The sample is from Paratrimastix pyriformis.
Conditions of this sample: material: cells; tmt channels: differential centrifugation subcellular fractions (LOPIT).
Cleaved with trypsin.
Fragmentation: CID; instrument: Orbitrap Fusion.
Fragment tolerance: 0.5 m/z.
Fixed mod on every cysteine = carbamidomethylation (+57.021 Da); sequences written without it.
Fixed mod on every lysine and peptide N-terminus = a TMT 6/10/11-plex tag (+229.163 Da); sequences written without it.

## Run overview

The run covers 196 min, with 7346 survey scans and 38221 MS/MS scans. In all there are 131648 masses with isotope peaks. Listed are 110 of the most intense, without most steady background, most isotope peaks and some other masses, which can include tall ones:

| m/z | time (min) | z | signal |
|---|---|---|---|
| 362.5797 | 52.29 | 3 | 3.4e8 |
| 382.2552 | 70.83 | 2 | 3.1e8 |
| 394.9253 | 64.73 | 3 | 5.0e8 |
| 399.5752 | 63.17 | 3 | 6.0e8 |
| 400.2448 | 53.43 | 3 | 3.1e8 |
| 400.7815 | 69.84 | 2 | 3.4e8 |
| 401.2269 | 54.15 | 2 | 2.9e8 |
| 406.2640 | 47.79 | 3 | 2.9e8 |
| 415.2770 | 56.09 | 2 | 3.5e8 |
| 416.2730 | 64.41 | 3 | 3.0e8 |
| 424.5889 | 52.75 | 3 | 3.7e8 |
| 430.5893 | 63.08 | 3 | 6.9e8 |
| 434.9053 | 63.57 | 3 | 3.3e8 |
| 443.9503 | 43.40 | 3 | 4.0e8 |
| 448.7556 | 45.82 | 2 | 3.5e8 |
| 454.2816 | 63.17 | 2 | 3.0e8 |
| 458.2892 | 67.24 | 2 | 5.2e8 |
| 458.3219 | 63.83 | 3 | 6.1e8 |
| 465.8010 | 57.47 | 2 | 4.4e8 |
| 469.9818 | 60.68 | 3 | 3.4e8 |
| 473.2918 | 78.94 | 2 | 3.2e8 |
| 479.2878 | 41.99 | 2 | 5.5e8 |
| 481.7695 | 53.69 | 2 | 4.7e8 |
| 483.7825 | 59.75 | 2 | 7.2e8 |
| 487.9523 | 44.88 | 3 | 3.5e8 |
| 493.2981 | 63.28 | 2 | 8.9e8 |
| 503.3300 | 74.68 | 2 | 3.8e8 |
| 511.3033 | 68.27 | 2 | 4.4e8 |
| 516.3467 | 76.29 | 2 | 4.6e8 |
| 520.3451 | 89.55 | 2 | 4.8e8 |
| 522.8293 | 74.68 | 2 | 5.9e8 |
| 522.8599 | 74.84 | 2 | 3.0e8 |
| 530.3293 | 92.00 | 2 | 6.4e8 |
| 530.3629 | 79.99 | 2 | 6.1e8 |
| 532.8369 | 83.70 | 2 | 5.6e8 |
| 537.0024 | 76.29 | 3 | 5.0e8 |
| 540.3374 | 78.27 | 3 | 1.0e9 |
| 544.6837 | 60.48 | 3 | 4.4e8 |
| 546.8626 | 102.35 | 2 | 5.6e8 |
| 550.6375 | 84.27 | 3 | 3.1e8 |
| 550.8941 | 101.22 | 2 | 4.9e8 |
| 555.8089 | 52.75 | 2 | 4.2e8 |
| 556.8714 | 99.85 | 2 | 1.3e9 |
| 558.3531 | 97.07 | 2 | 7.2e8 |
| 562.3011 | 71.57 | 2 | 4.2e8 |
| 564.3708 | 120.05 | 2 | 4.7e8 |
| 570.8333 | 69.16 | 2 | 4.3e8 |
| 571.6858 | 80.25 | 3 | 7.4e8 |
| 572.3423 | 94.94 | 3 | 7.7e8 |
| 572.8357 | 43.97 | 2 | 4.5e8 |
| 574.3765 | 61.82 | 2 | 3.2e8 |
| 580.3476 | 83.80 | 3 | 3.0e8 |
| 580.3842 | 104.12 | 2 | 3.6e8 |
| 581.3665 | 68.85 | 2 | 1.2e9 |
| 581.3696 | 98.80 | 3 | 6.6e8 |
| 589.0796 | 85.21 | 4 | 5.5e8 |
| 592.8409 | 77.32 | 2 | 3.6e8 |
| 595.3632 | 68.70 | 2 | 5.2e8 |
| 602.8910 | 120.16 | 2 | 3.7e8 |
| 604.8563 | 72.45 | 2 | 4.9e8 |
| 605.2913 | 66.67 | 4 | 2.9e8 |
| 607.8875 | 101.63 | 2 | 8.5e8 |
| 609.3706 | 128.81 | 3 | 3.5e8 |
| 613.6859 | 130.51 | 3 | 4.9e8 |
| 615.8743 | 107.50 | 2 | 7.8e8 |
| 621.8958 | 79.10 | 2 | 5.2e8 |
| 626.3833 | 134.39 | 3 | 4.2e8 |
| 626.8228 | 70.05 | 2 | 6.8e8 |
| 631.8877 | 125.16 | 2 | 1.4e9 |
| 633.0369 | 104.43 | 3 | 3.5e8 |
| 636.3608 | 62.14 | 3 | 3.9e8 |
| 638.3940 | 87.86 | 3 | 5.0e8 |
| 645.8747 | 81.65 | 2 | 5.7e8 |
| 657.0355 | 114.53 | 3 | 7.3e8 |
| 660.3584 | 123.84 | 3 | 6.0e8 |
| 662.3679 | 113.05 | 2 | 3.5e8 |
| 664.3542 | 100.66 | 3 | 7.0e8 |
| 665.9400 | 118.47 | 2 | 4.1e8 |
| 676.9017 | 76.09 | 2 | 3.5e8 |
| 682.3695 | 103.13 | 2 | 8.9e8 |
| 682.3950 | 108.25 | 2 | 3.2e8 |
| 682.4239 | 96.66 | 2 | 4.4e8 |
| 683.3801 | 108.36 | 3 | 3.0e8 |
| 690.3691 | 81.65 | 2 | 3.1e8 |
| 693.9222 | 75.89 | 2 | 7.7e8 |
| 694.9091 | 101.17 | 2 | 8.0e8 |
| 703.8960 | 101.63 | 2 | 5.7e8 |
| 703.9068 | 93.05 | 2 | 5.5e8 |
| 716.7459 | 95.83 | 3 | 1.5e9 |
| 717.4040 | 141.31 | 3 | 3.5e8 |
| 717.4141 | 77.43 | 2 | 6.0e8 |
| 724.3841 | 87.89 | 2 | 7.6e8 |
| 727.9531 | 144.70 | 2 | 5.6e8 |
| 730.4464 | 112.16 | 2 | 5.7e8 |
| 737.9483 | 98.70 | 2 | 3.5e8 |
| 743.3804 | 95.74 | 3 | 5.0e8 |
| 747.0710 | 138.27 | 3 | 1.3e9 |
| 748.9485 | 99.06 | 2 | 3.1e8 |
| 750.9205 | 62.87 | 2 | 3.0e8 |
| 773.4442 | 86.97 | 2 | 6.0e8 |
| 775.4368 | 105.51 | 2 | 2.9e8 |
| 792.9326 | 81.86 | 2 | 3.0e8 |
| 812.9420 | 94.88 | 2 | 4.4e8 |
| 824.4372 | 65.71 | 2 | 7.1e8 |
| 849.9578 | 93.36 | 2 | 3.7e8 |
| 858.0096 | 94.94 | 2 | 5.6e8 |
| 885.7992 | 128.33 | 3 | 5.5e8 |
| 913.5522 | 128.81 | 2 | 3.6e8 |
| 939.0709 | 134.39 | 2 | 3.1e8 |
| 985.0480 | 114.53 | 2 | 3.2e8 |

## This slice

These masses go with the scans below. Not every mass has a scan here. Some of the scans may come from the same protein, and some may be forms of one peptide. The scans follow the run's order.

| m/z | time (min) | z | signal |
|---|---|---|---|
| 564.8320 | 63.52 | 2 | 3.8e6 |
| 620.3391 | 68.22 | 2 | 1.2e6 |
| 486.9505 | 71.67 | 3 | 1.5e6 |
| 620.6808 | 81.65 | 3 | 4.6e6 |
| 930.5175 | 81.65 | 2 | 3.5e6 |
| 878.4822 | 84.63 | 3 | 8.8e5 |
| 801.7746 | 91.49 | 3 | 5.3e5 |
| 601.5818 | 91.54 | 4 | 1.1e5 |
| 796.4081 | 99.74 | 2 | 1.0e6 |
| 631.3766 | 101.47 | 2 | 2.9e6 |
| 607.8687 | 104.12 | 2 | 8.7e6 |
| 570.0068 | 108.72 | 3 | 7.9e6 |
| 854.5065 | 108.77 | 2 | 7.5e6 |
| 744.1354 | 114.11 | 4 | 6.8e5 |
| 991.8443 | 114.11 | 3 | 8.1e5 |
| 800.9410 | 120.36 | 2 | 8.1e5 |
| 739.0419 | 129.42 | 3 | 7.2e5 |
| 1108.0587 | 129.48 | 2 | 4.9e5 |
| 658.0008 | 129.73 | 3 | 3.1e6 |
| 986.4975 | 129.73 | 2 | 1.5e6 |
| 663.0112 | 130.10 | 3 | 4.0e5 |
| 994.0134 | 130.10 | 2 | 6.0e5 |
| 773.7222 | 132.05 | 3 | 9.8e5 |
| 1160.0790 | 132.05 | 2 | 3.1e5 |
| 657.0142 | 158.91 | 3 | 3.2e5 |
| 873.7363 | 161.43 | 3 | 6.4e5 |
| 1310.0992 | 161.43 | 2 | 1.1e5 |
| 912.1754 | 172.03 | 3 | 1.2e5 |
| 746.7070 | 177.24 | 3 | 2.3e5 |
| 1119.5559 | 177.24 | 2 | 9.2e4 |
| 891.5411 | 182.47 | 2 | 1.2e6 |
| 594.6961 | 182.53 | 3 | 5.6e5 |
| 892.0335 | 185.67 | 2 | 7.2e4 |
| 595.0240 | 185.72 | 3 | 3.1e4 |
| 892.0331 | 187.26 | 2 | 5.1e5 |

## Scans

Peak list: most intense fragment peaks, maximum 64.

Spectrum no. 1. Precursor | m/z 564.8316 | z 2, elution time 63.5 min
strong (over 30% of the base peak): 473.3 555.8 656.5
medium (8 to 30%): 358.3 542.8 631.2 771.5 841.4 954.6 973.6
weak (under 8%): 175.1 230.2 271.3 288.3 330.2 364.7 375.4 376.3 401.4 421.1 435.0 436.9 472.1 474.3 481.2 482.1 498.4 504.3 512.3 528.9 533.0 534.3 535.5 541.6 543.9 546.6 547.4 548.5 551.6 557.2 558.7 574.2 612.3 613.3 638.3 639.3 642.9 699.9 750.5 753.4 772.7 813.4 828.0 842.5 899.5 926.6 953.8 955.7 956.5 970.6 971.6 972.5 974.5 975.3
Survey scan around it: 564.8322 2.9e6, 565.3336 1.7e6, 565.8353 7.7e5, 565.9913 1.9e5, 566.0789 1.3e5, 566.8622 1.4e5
Ion assignments:
y1	175.1
y2	288.3
y3	401.4
y4	498.4
y6	656.5
y7	771.5
b1	358.3
b2	473.3
b3	574.2
b4	631.2
b6	841.4
b7	954.6
y2-NH3	271.3
b3-NH3	557.2
a1	330.2
a6	813.4
a7	926.6
parent-H2O(2+)	555.8
b2+i	474.3
y7+i	772.7
b6+i	842.5
b7+i	955.7
Proposed sequence: QDTGPLLR
Match confidence: 99%
Protein: DNA-directed RNA polymerase subunit (PAPYR_1390, A0ABQ8USU9)

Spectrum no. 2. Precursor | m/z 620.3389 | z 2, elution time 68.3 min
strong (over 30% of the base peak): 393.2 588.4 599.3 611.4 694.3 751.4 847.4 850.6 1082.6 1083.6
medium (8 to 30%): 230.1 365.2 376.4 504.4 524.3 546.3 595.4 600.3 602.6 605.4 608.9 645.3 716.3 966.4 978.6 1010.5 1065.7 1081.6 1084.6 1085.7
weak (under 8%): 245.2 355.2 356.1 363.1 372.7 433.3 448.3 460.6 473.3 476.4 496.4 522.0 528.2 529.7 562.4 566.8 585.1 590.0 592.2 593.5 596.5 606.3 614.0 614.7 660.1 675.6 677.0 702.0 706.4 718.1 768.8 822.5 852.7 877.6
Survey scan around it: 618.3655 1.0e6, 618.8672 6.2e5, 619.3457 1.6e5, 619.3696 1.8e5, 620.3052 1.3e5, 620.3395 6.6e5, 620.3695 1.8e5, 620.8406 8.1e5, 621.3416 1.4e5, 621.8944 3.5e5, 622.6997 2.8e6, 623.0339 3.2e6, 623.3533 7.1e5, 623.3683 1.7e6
Ion assignments:
y5	546.3
y6	645.3
y7	716.3
y8	847.4
b1	393.2
b2	524.3
b3	595.4
b4	694.3
b5	751.4
b6	850.6
b7	978.6
b8	1065.7
y5-H2O	528.2
a1	365.2
a2	496.4
a6	822.5
parent-H2O(2+)	611.4
b3+i	596.5
Proposed sequence: YMAVGVQSR
Match confidence: 99%
Protein: VWFA domain-containing protein (PAPYR_1352, A0ABQ8UXQ8)

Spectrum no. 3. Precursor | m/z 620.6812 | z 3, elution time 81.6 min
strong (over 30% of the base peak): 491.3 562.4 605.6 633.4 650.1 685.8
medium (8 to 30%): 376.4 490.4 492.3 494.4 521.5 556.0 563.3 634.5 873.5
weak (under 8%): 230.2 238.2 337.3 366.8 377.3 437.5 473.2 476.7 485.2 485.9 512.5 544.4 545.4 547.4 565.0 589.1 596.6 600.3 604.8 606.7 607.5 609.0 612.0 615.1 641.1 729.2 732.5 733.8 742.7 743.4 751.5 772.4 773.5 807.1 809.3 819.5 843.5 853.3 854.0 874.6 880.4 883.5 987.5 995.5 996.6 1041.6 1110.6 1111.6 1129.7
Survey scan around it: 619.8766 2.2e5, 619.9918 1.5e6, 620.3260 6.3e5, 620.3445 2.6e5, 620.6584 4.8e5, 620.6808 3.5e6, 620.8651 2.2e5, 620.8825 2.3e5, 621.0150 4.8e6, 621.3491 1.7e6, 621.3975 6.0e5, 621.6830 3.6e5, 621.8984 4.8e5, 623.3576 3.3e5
Ion assignments:
y1	376.4
y2	491.3
y3	562.4
y4	633.4
y5	732.5
y8(2+)	494.4
y10(2+)	609.0
b2	490.4
b5	772.4
b6	873.5
b8	1041.6
b8(2+)	521.5
b9(2+)	565.0
b11(2+)	650.1
y3-H2O	544.4
b8-H2O(2+)	512.5
b9-H2O	1110.6
b9-NH3	1111.6
b9-H2O(2+)	556.0
b10-H2O(2+)	605.6
y12(2+) or b12(2+)	685.8
y1+i	377.3
y2+i	492.3
y3-H2O+i	545.4
y3+i	563.3
y4+i	634.5
b5+i	773.5
b6+i	874.6
Proposed sequence: PYPGQTPASVAADK
Match confidence: 99%
Protein: Phytoene dehydrogenase (PAPYR_5236, A0ABQ8UIA1)

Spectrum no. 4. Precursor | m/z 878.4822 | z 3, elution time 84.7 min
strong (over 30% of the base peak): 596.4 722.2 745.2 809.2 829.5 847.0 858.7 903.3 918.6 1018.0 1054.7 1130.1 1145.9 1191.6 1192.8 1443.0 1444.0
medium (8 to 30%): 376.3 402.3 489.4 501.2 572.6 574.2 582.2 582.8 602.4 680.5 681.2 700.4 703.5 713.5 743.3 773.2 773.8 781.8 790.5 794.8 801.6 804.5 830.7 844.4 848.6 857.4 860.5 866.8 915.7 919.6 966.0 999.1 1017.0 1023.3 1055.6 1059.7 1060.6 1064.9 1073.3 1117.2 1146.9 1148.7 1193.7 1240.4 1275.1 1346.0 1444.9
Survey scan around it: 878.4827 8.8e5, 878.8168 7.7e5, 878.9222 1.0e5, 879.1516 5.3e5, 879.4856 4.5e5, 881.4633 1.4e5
Ion assignments:
y1	376.3
y2	489.4
y3	602.4
y4	703.5
y5	804.5
y6	918.6
y9	1145.9
y11	1346.0
y12	1443.0
y12(2+)	722.2
y13(2+)	790.5
y15(2+)	903.3
b2	402.3
b3	501.2
b5	700.4
b6	829.5
b8	1054.7
b9	1191.6
b9(2+)	596.4
b11(2+)	680.5
b13(2+)	773.8
b14(2+)	809.2
b15(2+)	858.7
b16(2+)	915.7
b17(2+)	966.0
b19(2+)	1073.3
b12(2+) or y19(3+)	745.2
b6+i	830.7
b8+i	1055.6
y9+i	1146.9
b9+i	1192.8
y12+i	1444.0
Proposed sequence: GDVAQEPQHPAEGAVNTTLLK
Match confidence: 99%
Protein: SWI/SNF chromatin-remodeling complex subunit snf22 (PAPYR_3958, A0ABQ8UT29)

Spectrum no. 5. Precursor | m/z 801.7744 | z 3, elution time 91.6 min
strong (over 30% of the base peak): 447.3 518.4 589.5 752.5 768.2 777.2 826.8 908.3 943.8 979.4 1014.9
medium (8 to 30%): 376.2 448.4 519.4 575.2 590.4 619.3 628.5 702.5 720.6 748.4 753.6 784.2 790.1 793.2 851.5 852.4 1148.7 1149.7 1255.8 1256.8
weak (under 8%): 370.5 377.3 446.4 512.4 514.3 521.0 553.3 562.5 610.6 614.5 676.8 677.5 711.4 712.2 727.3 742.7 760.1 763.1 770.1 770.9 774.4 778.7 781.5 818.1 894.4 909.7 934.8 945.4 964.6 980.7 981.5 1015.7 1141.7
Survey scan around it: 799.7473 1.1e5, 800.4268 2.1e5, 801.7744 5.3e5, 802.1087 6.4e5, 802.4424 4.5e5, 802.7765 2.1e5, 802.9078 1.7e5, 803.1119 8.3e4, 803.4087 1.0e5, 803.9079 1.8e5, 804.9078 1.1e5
Ion assignments:
y1	376.2
y2	447.3
y3	518.4
y4	589.5
y5	752.5
y7	964.6
y9	1148.7
y9(2+)	575.2
b2	514.3
b7(2+)	521.0
b8	1141.7
b9	1255.8
b9(2+)	628.5
b11(2+)	720.6
b12(2+)	777.2
b13(2+)	826.8
b14(2+)	908.3
b15(2+)	943.8
b16(2+)	979.4
b17(2+)	1014.9
b9-H2O(2+)	619.3
y13(2+) or b12-H2O(2+)	768.2
y6 or b5-NH3	851.5
y2+i	448.4
y3+i	519.4
y4+i	590.4
y5+i	753.6
y9+i	1149.7
Proposed sequence: FHPQEATTNPSLVYAAAK
Match confidence: 99%
Protein: Transaldolase (PAPYR_925, A0ABQ8UW30)

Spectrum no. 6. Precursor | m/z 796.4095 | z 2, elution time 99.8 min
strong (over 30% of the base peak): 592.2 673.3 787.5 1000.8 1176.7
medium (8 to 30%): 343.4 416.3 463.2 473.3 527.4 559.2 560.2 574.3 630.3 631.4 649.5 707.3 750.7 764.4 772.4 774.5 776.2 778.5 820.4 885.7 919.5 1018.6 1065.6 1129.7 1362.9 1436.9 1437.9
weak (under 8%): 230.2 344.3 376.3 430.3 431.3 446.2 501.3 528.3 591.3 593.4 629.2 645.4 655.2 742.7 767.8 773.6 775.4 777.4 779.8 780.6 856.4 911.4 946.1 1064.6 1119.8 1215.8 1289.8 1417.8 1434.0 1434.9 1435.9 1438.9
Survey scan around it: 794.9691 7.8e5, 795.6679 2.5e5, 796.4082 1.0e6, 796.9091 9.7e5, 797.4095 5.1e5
Ion assignments:
y3	463.2
y4	592.2
y5	707.3
y6	820.4
y7	919.5
y8	1018.6
y9	1119.8
y9(2+)	560.2
y10	1176.7
b1	416.3
b2	473.3
b4	673.3
b5	772.4
b6	885.7
b7	1000.8
b8	1129.7
b9	1289.8
b10	1417.8
y3-NH3	446.2
a4	645.4
b3 or y4-H2O	574.3
parent-H2O(2+)	787.5
y4+i	593.4
b5+i	773.6
Proposed sequence: WGTVVLDECQR
Match confidence: 99%
Protein: SWI/SNF chromatin-remodeling complex subunit snf22 (PAPYR_3958, A0ABQ8UT29)

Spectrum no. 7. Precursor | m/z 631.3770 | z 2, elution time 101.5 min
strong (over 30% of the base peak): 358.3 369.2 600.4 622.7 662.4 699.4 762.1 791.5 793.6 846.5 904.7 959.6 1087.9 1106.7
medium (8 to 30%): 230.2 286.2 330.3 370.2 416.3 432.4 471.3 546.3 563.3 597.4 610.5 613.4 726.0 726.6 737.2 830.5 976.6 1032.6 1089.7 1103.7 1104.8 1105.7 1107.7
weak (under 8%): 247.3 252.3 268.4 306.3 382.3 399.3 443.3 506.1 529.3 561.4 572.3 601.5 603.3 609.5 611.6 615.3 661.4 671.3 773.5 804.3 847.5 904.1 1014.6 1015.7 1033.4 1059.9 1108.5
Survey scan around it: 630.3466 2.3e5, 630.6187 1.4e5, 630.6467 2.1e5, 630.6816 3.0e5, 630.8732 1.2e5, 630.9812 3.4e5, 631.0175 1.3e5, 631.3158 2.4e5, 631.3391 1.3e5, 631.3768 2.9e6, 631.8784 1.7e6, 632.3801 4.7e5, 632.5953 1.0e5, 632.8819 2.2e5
Ion assignments:
y3	416.3
y4	563.3
y5	662.4
y6	791.5
y7	904.7
b1	358.3
b2	471.3
b3	600.4
b4	699.4
b5	846.5
b6	959.6
y2-NH3	286.2
y3-NH3	399.3
y4-NH3	546.3
y6-H2O	773.5
a1	330.3
a2	443.3
a3	572.3
parent-H2O(2+)	622.7
b3+i	601.5
b5+i	847.5
Proposed sequence: QLEVFLQR
Match confidence: 99%
Protein: DNA-directed RNA polymerase subunit (PAPYR_1390, A0ABQ8USU9)

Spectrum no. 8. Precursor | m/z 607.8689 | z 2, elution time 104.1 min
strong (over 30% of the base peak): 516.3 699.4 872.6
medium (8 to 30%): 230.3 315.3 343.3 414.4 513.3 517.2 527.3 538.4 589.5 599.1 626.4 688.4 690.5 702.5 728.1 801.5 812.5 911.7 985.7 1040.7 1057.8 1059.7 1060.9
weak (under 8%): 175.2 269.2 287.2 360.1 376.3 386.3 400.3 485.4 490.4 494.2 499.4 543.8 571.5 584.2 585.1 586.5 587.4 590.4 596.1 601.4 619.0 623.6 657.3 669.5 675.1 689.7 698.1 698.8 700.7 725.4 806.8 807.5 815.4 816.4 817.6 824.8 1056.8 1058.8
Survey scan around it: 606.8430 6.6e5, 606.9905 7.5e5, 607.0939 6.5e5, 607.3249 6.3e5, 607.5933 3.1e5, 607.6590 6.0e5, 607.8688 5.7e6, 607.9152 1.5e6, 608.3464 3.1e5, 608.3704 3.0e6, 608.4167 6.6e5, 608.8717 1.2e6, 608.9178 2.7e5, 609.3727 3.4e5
Ion assignments:
y1	175.2
y4	516.3
y6	688.4
y7	801.5
y8	872.6
b1	343.3
b2	414.4
b3	527.3
b5	699.4
b6	812.5
b7	911.7
b8	1040.7
y2-NH3	287.2
a1	315.3
parent-H2O(2+)	599.1
y4+i	517.2
Proposed sequence: LAIGDIVER
Match confidence: 99%
Protein: DNA-directed RNA polymerase subunit (PAPYR_1390, A0ABQ8USU9)

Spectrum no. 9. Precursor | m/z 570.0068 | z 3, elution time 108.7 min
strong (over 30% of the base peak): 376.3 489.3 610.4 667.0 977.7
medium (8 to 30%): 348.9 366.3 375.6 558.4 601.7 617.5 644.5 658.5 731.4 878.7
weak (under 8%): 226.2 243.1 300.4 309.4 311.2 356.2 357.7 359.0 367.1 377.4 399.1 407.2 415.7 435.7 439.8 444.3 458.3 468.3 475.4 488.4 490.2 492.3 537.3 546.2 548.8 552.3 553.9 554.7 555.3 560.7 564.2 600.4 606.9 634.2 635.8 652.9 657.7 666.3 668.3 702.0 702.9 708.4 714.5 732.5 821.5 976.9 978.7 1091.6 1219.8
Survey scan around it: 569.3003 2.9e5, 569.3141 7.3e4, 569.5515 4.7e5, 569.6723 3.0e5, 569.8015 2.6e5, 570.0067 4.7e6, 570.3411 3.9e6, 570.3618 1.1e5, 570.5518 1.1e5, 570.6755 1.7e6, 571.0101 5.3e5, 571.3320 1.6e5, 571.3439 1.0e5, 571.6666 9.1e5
Ion assignments:
y1	376.3
y3	617.5
y3(2+)	309.4
y4	731.4
y4(2+)	366.3
y5(2+)	415.7
y6(2+)	444.3
y8(2+)	558.4
b4	708.4
b5	821.5
b6	878.7
b6(2+)	439.8
b7	977.7
b8	1091.6
b9	1219.8
b9(2+)	610.4
b10(2+)	667.0
y4-NH3	714.5
b2-H2O	488.4
y2 or b7(2+)	489.3
b9-H2O(2+) or y9(2+)	601.7
parent-H2O(3+)	564.2
y1+i	377.4
y4+i	732.5
b7+i	978.7
Proposed sequence: LYSDLGVNQIK
Match confidence: 99%
Protein: Phytoene dehydrogenase (PAPYR_5236, A0ABQ8UIA1)

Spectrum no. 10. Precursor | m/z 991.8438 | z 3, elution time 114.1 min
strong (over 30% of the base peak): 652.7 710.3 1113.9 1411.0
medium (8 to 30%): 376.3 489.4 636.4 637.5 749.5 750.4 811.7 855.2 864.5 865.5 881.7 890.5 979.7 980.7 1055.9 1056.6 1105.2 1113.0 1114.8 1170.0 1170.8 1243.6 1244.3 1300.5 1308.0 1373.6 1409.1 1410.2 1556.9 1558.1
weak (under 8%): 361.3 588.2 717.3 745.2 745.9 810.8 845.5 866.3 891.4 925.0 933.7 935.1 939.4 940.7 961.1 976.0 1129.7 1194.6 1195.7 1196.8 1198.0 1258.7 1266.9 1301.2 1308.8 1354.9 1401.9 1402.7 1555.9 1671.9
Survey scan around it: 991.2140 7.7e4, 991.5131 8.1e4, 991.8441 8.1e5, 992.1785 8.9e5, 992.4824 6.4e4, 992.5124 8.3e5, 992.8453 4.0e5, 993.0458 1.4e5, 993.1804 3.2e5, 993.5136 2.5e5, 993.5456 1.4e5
Ion assignments:
y1	376.3
y2	489.4
y3	636.4
y4	749.5
y5	864.5
y6	979.7
y8	1195.7
y12	1555.9
b1	361.3
b3	588.2
b4	717.3
b7(2+)	652.7
b8(2+)	710.3
b10(2+)	810.8
b13(2+)	933.7
b15(2+)	1055.9
b16(2+)	1113.0
b17(2+)	1170.0
b11-H2O(2+)	845.5
y4+i	750.4
y5+i	865.5
y8+i	1196.8
Proposed sequence: MVQENKDDAMSASEDDIFLK
Match confidence: 99%
Protein: DNA-directed RNA polymerase subunit (PAPYR_1390, A0ABQ8USU9)

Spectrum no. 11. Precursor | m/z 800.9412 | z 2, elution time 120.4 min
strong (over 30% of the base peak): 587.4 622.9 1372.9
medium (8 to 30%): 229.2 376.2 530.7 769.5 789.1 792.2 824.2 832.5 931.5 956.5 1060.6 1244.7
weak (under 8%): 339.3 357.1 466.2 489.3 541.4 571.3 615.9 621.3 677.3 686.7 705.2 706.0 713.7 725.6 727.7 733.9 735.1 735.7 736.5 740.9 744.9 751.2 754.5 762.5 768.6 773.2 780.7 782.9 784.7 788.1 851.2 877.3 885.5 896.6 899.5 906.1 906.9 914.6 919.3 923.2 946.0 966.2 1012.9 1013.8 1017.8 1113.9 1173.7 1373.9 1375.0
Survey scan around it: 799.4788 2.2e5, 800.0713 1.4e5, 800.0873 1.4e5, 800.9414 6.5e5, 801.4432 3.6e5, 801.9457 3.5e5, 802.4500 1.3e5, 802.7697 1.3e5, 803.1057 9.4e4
Ion assignments:
y2	229.2
y3	357.1
y5	541.4
y7	769.5
b7	832.5
b8	931.5
b9	1060.6
b10	1173.7
b11	1244.7
b12	1372.9
y3-H2O	339.3
b4-H2O	571.3
parent-H2O(2+)	792.2
b12+i	1373.9
Proposed sequence: SNASGSVVELAQPL
Match confidence: 99%
Protein: Phytoene dehydrogenase (PAPYR_5236, A0ABQ8UIA1)

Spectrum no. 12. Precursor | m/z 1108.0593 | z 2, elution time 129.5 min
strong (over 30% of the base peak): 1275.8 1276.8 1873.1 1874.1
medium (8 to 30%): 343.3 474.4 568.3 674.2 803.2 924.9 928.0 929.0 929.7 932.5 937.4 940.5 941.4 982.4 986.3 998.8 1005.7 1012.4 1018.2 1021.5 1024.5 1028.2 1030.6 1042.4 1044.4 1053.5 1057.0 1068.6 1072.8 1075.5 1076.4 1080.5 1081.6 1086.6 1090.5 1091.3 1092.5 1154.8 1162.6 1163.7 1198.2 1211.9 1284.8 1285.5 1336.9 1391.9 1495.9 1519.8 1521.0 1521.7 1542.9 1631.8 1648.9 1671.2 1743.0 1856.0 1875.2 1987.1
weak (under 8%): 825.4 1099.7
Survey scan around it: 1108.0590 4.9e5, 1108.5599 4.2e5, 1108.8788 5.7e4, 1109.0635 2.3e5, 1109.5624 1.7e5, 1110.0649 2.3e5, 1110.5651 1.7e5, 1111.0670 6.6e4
Ion assignments:
y3	474.4
y5	674.2
y7	932.5
y9	1162.6
y10	1275.8
y12	1519.8
y15	1873.1
b1	343.3
b3	568.3
b5	825.4
b6	940.5
b7	1053.5
b8	1154.8
y15-NH3	1856.0
b6+i	941.4
y10+i	1276.8
Proposed sequence: LPQQEDLTEEEEAWLR
Match confidence: 99%
Protein: SWI/SNF chromatin-remodeling complex subunit snf22 (PAPYR_3958, A0ABQ8UT29)

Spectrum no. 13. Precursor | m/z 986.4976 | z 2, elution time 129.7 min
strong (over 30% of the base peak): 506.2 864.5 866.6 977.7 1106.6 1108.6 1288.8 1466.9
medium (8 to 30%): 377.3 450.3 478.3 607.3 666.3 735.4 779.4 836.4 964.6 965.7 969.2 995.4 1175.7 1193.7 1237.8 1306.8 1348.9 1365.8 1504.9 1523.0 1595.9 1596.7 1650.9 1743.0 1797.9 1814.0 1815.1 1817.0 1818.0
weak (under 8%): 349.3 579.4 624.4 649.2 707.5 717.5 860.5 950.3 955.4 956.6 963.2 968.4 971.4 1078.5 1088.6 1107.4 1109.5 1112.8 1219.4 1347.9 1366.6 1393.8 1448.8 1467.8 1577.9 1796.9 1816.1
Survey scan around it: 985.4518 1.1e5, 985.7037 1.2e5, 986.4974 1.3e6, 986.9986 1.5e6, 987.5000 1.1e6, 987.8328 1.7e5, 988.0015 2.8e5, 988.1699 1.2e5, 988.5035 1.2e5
Ion assignments:
y3	450.3
y5	666.3
y6	779.4
y7	866.6
y8	995.4
y9	1108.6
y10	1237.8
y11	1365.8
y12	1466.9
y13	1595.9
b1	377.3
b2	506.2
b3	607.3
b4	735.4
b5	864.5
b7	1106.6
b8	1193.7
b9	1306.8
b10	1393.8
b11	1523.0
b12	1650.9
b13	1797.9
y12-H2O	1448.8
y13-H2O	1577.9
b4-H2O	717.5
b7-H2O	1088.6
b8-H2O	1175.7
b9-H2O	1288.8
b11-H2O	1504.9
a1	349.3
a2	478.3
a4	707.5
a5	836.4
a7	1078.5
y9+i	1109.5
y12+i	1467.8
y13+i	1596.7
Proposed sequence: FETQELESISEQFR
Match confidence: 99%
Protein: Get3/AsnA (PAPYR_7990, A0ABQ8UBM9)

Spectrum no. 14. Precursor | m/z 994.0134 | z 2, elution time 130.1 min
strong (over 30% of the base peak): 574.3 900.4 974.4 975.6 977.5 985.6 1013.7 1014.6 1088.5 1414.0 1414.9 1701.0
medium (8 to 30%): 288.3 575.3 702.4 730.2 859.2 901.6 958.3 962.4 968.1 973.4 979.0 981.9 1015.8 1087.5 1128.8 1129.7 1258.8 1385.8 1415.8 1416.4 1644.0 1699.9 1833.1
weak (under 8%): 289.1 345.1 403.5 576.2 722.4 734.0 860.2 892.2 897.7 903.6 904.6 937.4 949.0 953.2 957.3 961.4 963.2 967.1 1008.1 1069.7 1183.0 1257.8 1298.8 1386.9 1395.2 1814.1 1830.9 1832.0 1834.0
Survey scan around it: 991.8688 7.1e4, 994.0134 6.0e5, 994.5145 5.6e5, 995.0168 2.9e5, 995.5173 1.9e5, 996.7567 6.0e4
Ion assignments:
y2	288.3
y3	403.5
y8	900.4
y9	1013.7
y10	1128.8
y11	1257.8
y13	1414.0
b1	345.1
b3	574.3
b5	730.2
b6	859.2
b7	974.4
b8	1087.5
b14	1699.9
b7-NH3	957.3
a5	702.4
b3+i	575.3
b6+i	860.2
y10+i	1129.7
Proposed sequence: DNDGVEDLPLSSLDLR
Match confidence: 99%
Protein: SWI/SNF chromatin-remodeling complex subunit snf22 (PAPYR_3958, A0ABQ8UT29)

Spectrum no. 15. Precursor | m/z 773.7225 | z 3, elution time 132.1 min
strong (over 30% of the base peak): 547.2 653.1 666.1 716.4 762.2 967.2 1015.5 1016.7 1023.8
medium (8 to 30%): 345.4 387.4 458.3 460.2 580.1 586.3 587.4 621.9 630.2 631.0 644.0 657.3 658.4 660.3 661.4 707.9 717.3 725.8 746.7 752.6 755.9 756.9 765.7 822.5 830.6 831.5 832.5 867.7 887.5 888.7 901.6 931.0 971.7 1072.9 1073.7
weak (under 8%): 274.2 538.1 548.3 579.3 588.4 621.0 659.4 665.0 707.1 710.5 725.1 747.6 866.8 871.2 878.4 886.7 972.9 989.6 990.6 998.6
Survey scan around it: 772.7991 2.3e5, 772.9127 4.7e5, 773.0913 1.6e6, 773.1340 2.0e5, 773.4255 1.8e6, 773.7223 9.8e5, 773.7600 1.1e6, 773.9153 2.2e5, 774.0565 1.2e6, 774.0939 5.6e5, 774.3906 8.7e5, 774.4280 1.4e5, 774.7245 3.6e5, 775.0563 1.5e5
Ion assignments:
y3	345.4
y4	460.2
y5	547.2
y5(2+)	274.2
y6	660.3
y7(2+)	387.4
y9	989.6
y12(2+)	653.1
b5	901.6
b6	1015.5
b9(2+)	666.1
b10(2+)	716.4
b12(2+)	830.6
y12-H2O(2+)	644.0
b6-NH3	998.6
y5+i	548.3
y6+i	661.4
Proposed sequence: WELNENPM(+15.99)ATDLLSDGIR
Match confidence: 99%
Protein: Transaldolase (PAPYR_925, A0ABQ8UW30)

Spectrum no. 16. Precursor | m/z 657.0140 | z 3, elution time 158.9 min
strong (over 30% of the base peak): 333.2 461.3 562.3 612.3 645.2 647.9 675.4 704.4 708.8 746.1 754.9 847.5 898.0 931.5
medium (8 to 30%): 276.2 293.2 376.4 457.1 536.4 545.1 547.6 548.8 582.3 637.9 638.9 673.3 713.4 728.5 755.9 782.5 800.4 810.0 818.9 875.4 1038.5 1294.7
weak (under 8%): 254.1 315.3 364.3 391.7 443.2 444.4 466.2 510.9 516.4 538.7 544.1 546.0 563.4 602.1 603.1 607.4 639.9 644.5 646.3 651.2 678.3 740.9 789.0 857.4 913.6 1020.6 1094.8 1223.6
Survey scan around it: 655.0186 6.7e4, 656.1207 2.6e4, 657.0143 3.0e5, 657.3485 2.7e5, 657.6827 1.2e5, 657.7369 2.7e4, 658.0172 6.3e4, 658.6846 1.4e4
Ion assignments:
y2	276.2
y3	333.2
y4	461.3
y5	562.3
y6	675.4
y8	875.4
y9	1038.5
b5	713.4
b6	800.4
b7	931.5
b8(2+)	547.6
b9	1223.6
b9(2+)	612.3
b10	1294.7
b10(2+)	647.9
b11(2+)	704.4
b12(2+)	754.9
b13(2+)	818.9
b14(2+)	847.5
b15(2+)	898.0
y4-H2O	443.2
y8-H2O	857.4
y9-H2O(2+)	510.9
b4-H2O	582.3
b6-H2O	782.5
b10-H2O(2+)	638.9
b12-H2O(2+)	746.1
b13-H2O(2+)	810.0
a1	315.3
parent-H2O(3+)	651.2
y5+i	563.4
Proposed sequence: LADALSMYEALTQGTR
Match confidence: 99%
Protein: VWFA domain-containing protein (PAPYR_1352, A0ABQ8UXQ8)

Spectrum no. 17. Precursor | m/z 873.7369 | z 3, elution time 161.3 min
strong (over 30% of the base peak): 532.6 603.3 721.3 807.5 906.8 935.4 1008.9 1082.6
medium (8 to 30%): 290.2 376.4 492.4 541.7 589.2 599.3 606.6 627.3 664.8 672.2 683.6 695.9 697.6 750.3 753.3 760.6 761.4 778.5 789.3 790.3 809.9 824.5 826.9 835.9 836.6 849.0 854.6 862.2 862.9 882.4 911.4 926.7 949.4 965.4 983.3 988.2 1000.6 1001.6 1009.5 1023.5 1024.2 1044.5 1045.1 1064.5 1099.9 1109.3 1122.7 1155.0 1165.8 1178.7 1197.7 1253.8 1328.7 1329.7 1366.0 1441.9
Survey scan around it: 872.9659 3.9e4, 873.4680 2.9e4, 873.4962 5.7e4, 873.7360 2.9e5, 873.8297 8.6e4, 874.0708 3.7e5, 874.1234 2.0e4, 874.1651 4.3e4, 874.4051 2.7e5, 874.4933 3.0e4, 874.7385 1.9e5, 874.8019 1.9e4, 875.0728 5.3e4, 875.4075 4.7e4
Ion assignments:
y2	290.2
y5	603.3
y6	750.3
y7	807.5
y9	949.4
y11	1178.7
b4	753.3
b5	882.4
b7	1082.6
b8	1197.7
b9	1328.7
b10	1441.9
b10(2+)	721.3
b11(2+)	778.5
b12(2+)	835.9
b14(2+)	906.8
b15(2+)	935.4
b16(2+)	1008.9
b17(2+)	1044.5
b18(2+)	1109.3
b19(2+)	1165.8
b6-H2O	965.4
b15-H2O(2+)	926.7
y4 or y10(2+)	532.6
y10 or b7-H2O	1064.5
b9+i	1329.7
Proposed sequence: CSFEETVDMLNDAAGFAELDR
Match confidence: 99%
Protein: DNA-directed RNA polymerase subunit (PAPYR_1390, A0ABQ8USU9)

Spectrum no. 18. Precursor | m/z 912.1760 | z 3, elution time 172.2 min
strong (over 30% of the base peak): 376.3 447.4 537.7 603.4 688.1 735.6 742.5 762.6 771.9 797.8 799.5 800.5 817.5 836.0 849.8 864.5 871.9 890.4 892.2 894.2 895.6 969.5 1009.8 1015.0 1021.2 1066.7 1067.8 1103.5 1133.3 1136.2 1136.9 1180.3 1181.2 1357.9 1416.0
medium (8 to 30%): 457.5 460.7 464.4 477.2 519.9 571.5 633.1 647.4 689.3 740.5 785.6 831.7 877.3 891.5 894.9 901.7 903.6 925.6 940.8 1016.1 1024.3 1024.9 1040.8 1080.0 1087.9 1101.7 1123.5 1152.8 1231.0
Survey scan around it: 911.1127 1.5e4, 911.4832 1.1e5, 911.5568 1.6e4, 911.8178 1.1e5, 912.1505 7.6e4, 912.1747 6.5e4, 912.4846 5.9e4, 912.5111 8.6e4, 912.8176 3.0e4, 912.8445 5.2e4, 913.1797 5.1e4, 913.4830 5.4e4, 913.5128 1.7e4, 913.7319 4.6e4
Ion assignments: no assignments
Proposed sequence: no peptide assigned

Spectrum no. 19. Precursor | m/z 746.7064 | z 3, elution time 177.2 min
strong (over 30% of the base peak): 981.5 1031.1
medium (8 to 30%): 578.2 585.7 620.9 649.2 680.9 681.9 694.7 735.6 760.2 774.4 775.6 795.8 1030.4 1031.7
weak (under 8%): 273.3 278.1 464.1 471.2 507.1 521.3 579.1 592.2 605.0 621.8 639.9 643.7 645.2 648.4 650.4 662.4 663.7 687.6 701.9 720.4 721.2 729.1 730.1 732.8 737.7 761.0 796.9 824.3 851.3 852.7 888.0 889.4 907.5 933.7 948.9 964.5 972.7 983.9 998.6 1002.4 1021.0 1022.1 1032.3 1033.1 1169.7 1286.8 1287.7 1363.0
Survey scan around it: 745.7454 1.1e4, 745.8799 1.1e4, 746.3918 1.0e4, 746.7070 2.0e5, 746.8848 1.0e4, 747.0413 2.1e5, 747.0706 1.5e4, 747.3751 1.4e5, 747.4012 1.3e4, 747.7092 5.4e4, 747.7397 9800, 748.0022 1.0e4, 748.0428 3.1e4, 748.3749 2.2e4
Ion assignments:
y2	278.1
y3	464.1
y4	592.2
y5	649.2
y6	720.4
y7	851.3
y8	998.6
b3	578.2
b5	774.4
b10	1169.7
b10(2+)	585.7
b11(2+)	620.9
b12(2+)	694.7
b13(2+)	760.2
b14(2+)	795.8
b16(2+)	888.0
b18(2+)	1030.4
b3+i	579.1
y5+i	650.4
Proposed sequence: NAYPVPGLAGAFMAGQWVC
Match confidence: 99%
Protein: Phytoene dehydrogenase (PAPYR_5236, A0ABQ8UIA1)

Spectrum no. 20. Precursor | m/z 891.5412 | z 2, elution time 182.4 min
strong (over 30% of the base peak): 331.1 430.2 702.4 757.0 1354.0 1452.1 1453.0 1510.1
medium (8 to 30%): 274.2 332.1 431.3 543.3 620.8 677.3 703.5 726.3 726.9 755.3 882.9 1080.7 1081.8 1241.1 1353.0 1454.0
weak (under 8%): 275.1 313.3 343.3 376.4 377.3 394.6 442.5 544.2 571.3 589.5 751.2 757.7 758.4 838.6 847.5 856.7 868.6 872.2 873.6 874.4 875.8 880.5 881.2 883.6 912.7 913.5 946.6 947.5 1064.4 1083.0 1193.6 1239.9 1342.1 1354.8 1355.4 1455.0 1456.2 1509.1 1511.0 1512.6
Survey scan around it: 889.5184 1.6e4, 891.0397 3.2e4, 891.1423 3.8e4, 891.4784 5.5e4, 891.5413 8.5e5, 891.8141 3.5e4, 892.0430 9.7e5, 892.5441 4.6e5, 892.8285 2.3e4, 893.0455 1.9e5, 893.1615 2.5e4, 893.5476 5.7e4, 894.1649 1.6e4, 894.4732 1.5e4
Ion assignments:
y3	274.2
y4	331.1
y5	430.2
y6	543.3
y11	1080.7
b1	343.3
b2	442.5
b3	589.5
b4	702.4
b6	912.7
b9	1239.9
b10	1353.0
b11	1452.1
b12	1509.1
y4-H2O	313.3
b3-H2O	571.3
parent-H2O(2+)	882.9
y5+i	431.3
y6+i	544.2
Proposed sequence: LVFIPINNVIVGPSA
Match confidence: 99%
Protein: Uncharacterized protein (PAPYR_78, A0ABQ8UZS9)

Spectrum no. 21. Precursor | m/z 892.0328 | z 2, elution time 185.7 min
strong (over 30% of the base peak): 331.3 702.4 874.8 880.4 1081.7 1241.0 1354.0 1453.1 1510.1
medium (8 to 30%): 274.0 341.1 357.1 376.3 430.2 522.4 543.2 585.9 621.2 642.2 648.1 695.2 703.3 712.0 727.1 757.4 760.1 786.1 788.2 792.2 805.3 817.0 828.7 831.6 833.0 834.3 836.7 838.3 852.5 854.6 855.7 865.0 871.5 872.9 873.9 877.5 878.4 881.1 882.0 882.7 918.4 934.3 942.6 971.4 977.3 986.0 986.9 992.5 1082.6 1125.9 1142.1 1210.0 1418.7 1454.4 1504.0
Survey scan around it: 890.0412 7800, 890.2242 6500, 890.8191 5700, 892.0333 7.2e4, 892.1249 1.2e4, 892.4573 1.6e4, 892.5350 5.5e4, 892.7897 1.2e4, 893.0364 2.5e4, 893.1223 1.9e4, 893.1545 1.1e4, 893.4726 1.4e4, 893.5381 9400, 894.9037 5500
Relative to scan 20, the neutral mass is about 0.98 Da heavier. Shared peaks include that scan's b4, y3, y4, y5 and y6.
Ion assignments:
y3	274.0
y4	331.3
y5	430.2
y6	543.2
y8	757.4
y9	871.5
y11	1081.7
b4	702.4
b9	1241.0
b10	1354.0
b11	1453.1
b12	1510.1
y9-NH3	854.6
b4+i	703.3
y11+i	1082.6
Proposed sequence: LVFIPINN(+0.98)VIVGPSA
Match confidence: 85%
Lower-ranked matches: LVFIPIN(+0.98)NVIVGPSA (15%)
Positional isomers that this scan does not fully resolve.
Protein: Uncharacterized protein (PAPYR_78, A0ABQ8UZS9)

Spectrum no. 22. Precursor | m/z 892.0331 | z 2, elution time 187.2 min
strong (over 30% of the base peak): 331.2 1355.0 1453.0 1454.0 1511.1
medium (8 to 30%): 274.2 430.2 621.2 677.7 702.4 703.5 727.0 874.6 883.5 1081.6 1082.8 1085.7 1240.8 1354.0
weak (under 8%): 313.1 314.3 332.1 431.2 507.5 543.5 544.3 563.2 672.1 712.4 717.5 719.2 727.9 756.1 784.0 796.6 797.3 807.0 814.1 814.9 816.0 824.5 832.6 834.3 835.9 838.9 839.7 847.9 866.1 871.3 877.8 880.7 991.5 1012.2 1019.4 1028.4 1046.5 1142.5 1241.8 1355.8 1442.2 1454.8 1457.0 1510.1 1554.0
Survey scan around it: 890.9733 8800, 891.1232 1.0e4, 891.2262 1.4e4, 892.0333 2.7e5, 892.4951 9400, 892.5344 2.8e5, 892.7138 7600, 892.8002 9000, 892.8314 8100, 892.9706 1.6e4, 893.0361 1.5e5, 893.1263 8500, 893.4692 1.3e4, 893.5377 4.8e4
The same precursor as scan 21. A modification may sit on another residue here, which would move the fragments between the two sites. Shared peaks include scan 21's b10, b11, b12, y3, y4, y5, y6 and y11.
Ion assignments:
y3	274.2
y4	331.2
y5	430.2
y6	543.5
y11	1081.6
b4	702.4
b9	1240.8
b10	1354.0
b11	1453.0
b12	1510.1
y4-H2O	313.1
y5+i	431.2
b9+i	1241.8
Proposed sequence: LVFIPIN(+0.98)NVIVGPSA
Match confidence: 65%
Lower-ranked matches: LVFIPINN(+0.98)VIVGPSA (30%)
Positional isomers that this scan does not fully resolve.
Protein: Uncharacterized protein (PAPYR_78, A0ABQ8UZS9)

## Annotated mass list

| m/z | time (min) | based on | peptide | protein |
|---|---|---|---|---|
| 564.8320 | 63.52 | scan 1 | QDTGPLLR | DNA-directed RNA polymerase subunit (A0ABQ8USU9) |
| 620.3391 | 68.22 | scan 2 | YMAVGVQSR | VWFA domain-containing protein (A0ABQ8UXQ8) |
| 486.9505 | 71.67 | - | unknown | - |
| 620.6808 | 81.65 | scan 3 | PYPGQTPASVAADK | Phytoene dehydrogenase (A0ABQ8UIA1) |
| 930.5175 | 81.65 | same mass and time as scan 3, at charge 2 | PYPGQTPASVAADK | Phytoene dehydrogenase (A0ABQ8UIA1) |
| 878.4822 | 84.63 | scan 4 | GDVAQEPQHPAEGAVNTTLLK | SWI/SNF chromatin-remodeling complex subunit snf22 (A0ABQ8UT29) |
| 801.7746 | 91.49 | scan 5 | FHPQEATTNPSLVYAAAK | Transaldolase (A0ABQ8UW30) |
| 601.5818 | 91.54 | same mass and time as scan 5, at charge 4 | FHPQEATTNPSLVYAAAK | Transaldolase (A0ABQ8UW30) |
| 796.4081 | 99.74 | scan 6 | WGTVVLDECQR | SWI/SNF chromatin-remodeling complex subunit snf22 (A0ABQ8UT29) |
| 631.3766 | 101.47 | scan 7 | QLEVFLQR | DNA-directed RNA polymerase subunit (A0ABQ8USU9) |
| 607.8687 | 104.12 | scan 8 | LAIGDIVER | DNA-directed RNA polymerase subunit (A0ABQ8USU9) |
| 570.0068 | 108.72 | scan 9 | LYSDLGVNQIK | Phytoene dehydrogenase (A0ABQ8UIA1) |
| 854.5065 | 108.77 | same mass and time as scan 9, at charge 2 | LYSDLGVNQIK | Phytoene dehydrogenase (A0ABQ8UIA1) |
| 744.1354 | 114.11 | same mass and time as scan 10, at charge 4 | MVQENKDDAMSASEDDIFLK | DNA-directed RNA polymerase subunit (A0ABQ8USU9) |
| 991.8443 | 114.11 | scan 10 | MVQENKDDAMSASEDDIFLK | DNA-directed RNA polymerase subunit (A0ABQ8USU9) |
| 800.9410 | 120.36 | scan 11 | SNASGSVVELAQPL | Phytoene dehydrogenase (A0ABQ8UIA1) |
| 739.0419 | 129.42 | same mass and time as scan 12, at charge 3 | LPQQEDLTEEEEAWLR | SWI/SNF chromatin-remodeling complex subunit snf22 (A0ABQ8UT29) |
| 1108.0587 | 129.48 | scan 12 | LPQQEDLTEEEEAWLR | SWI/SNF chromatin-remodeling complex subunit snf22 (A0ABQ8UT29) |
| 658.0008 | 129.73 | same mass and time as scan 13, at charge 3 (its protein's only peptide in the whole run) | FETQELESISEQFR | Get3/AsnA (A0ABQ8UBM9) (rests on one peptide) |
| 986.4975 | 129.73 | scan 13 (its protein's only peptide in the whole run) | FETQELESISEQFR | Get3/AsnA (A0ABQ8UBM9) (rests on one peptide) |
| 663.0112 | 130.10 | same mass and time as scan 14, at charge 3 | DNDGVEDLPLSSLDLR | SWI/SNF chromatin-remodeling complex subunit snf22 (A0ABQ8UT29) |
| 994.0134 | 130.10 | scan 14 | DNDGVEDLPLSSLDLR | SWI/SNF chromatin-remodeling complex subunit snf22 (A0ABQ8UT29) |
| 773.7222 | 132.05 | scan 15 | WELNENPM(+15.99)ATDLLSDGIR | Transaldolase (A0ABQ8UW30) |
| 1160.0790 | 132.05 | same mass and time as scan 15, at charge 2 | WELNENPM(+15.99)ATDLLSDGIR | Transaldolase (A0ABQ8UW30) |
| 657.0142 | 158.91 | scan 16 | LADALSMYEALTQGTR | VWFA domain-containing protein (A0ABQ8UXQ8) |
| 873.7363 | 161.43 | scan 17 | CSFEETVDMLNDAAGFAELDR | DNA-directed RNA polymerase subunit (A0ABQ8USU9) |
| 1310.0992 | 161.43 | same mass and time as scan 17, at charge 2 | CSFEETVDMLNDAAGFAELDR | DNA-directed RNA polymerase subunit (A0ABQ8USU9) |
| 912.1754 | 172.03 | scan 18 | unknown | - |
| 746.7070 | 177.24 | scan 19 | NAYPVPGLAGAFMAGQWVC | Phytoene dehydrogenase (A0ABQ8UIA1) |
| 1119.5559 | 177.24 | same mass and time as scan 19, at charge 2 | NAYPVPGLAGAFMAGQWVC | Phytoene dehydrogenase (A0ABQ8UIA1) |
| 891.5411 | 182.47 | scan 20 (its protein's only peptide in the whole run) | LVFIPINNVIVGPSA | Uncharacterized protein (A0ABQ8UZS9) (rests on one peptide) |
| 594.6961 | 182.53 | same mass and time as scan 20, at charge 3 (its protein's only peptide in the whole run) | LVFIPINNVIVGPSA | Uncharacterized protein (A0ABQ8UZS9) (rests on one peptide) |
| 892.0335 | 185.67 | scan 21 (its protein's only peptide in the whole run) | LVFIPINN(+0.98)VIVGPSA (site uncertain) | Uncharacterized protein (A0ABQ8UZS9) (rests on one peptide) |
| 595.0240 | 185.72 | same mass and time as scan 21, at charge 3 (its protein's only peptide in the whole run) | LVFIPINN(+0.98)VIVGPSA (site uncertain) | Uncharacterized protein (A0ABQ8UZS9) (rests on one peptide) |
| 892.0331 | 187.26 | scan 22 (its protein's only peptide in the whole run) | LVFIPIN(+0.98)NVIVGPSA (site uncertain) | Uncharacterized protein (A0ABQ8UZS9) (rests on one peptide) |

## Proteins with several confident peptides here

- Scans 1, 7, 8, 10 and 17: 5 peptides of DNA-directed RNA polymerase subunit (PAPYR_1390, A0ABQ8USU9). These scans cover residues 438-446, 942-949, 1273-1292 and 1423-1451 of its 1816 residues.
- Scans 2 and 16: 2 peptides of VWFA domain-containing protein (PAPYR_1352, A0ABQ8UXQ8). These scans cover residues 231-246 and 758-766 of its 1314 residues.
- Scans 3, 9, 11 and 19: 4 peptides of Phytoene dehydrogenase (PAPYR_5236, A0ABQ8UIA1). These scans cover residues 71-81, 133-146, 384-397 and 595-613 of its 662 residues.
- Scans 4, 6, 12 and 14: 4 peptides of SWI/SNF chromatin-remodeling complex subunit snf22 (PAPYR_3958, A0ABQ8UT29). These scans cover residues 220-235, 668-678, 759-779 and 1138-1153 of its 2025 residues.
- Scans 5 and 15: 2 peptides of Transaldolase (PAPYR_925, A0ABQ8UW30). These scans cover residues 517-534 and 777-794 of its 812 residues.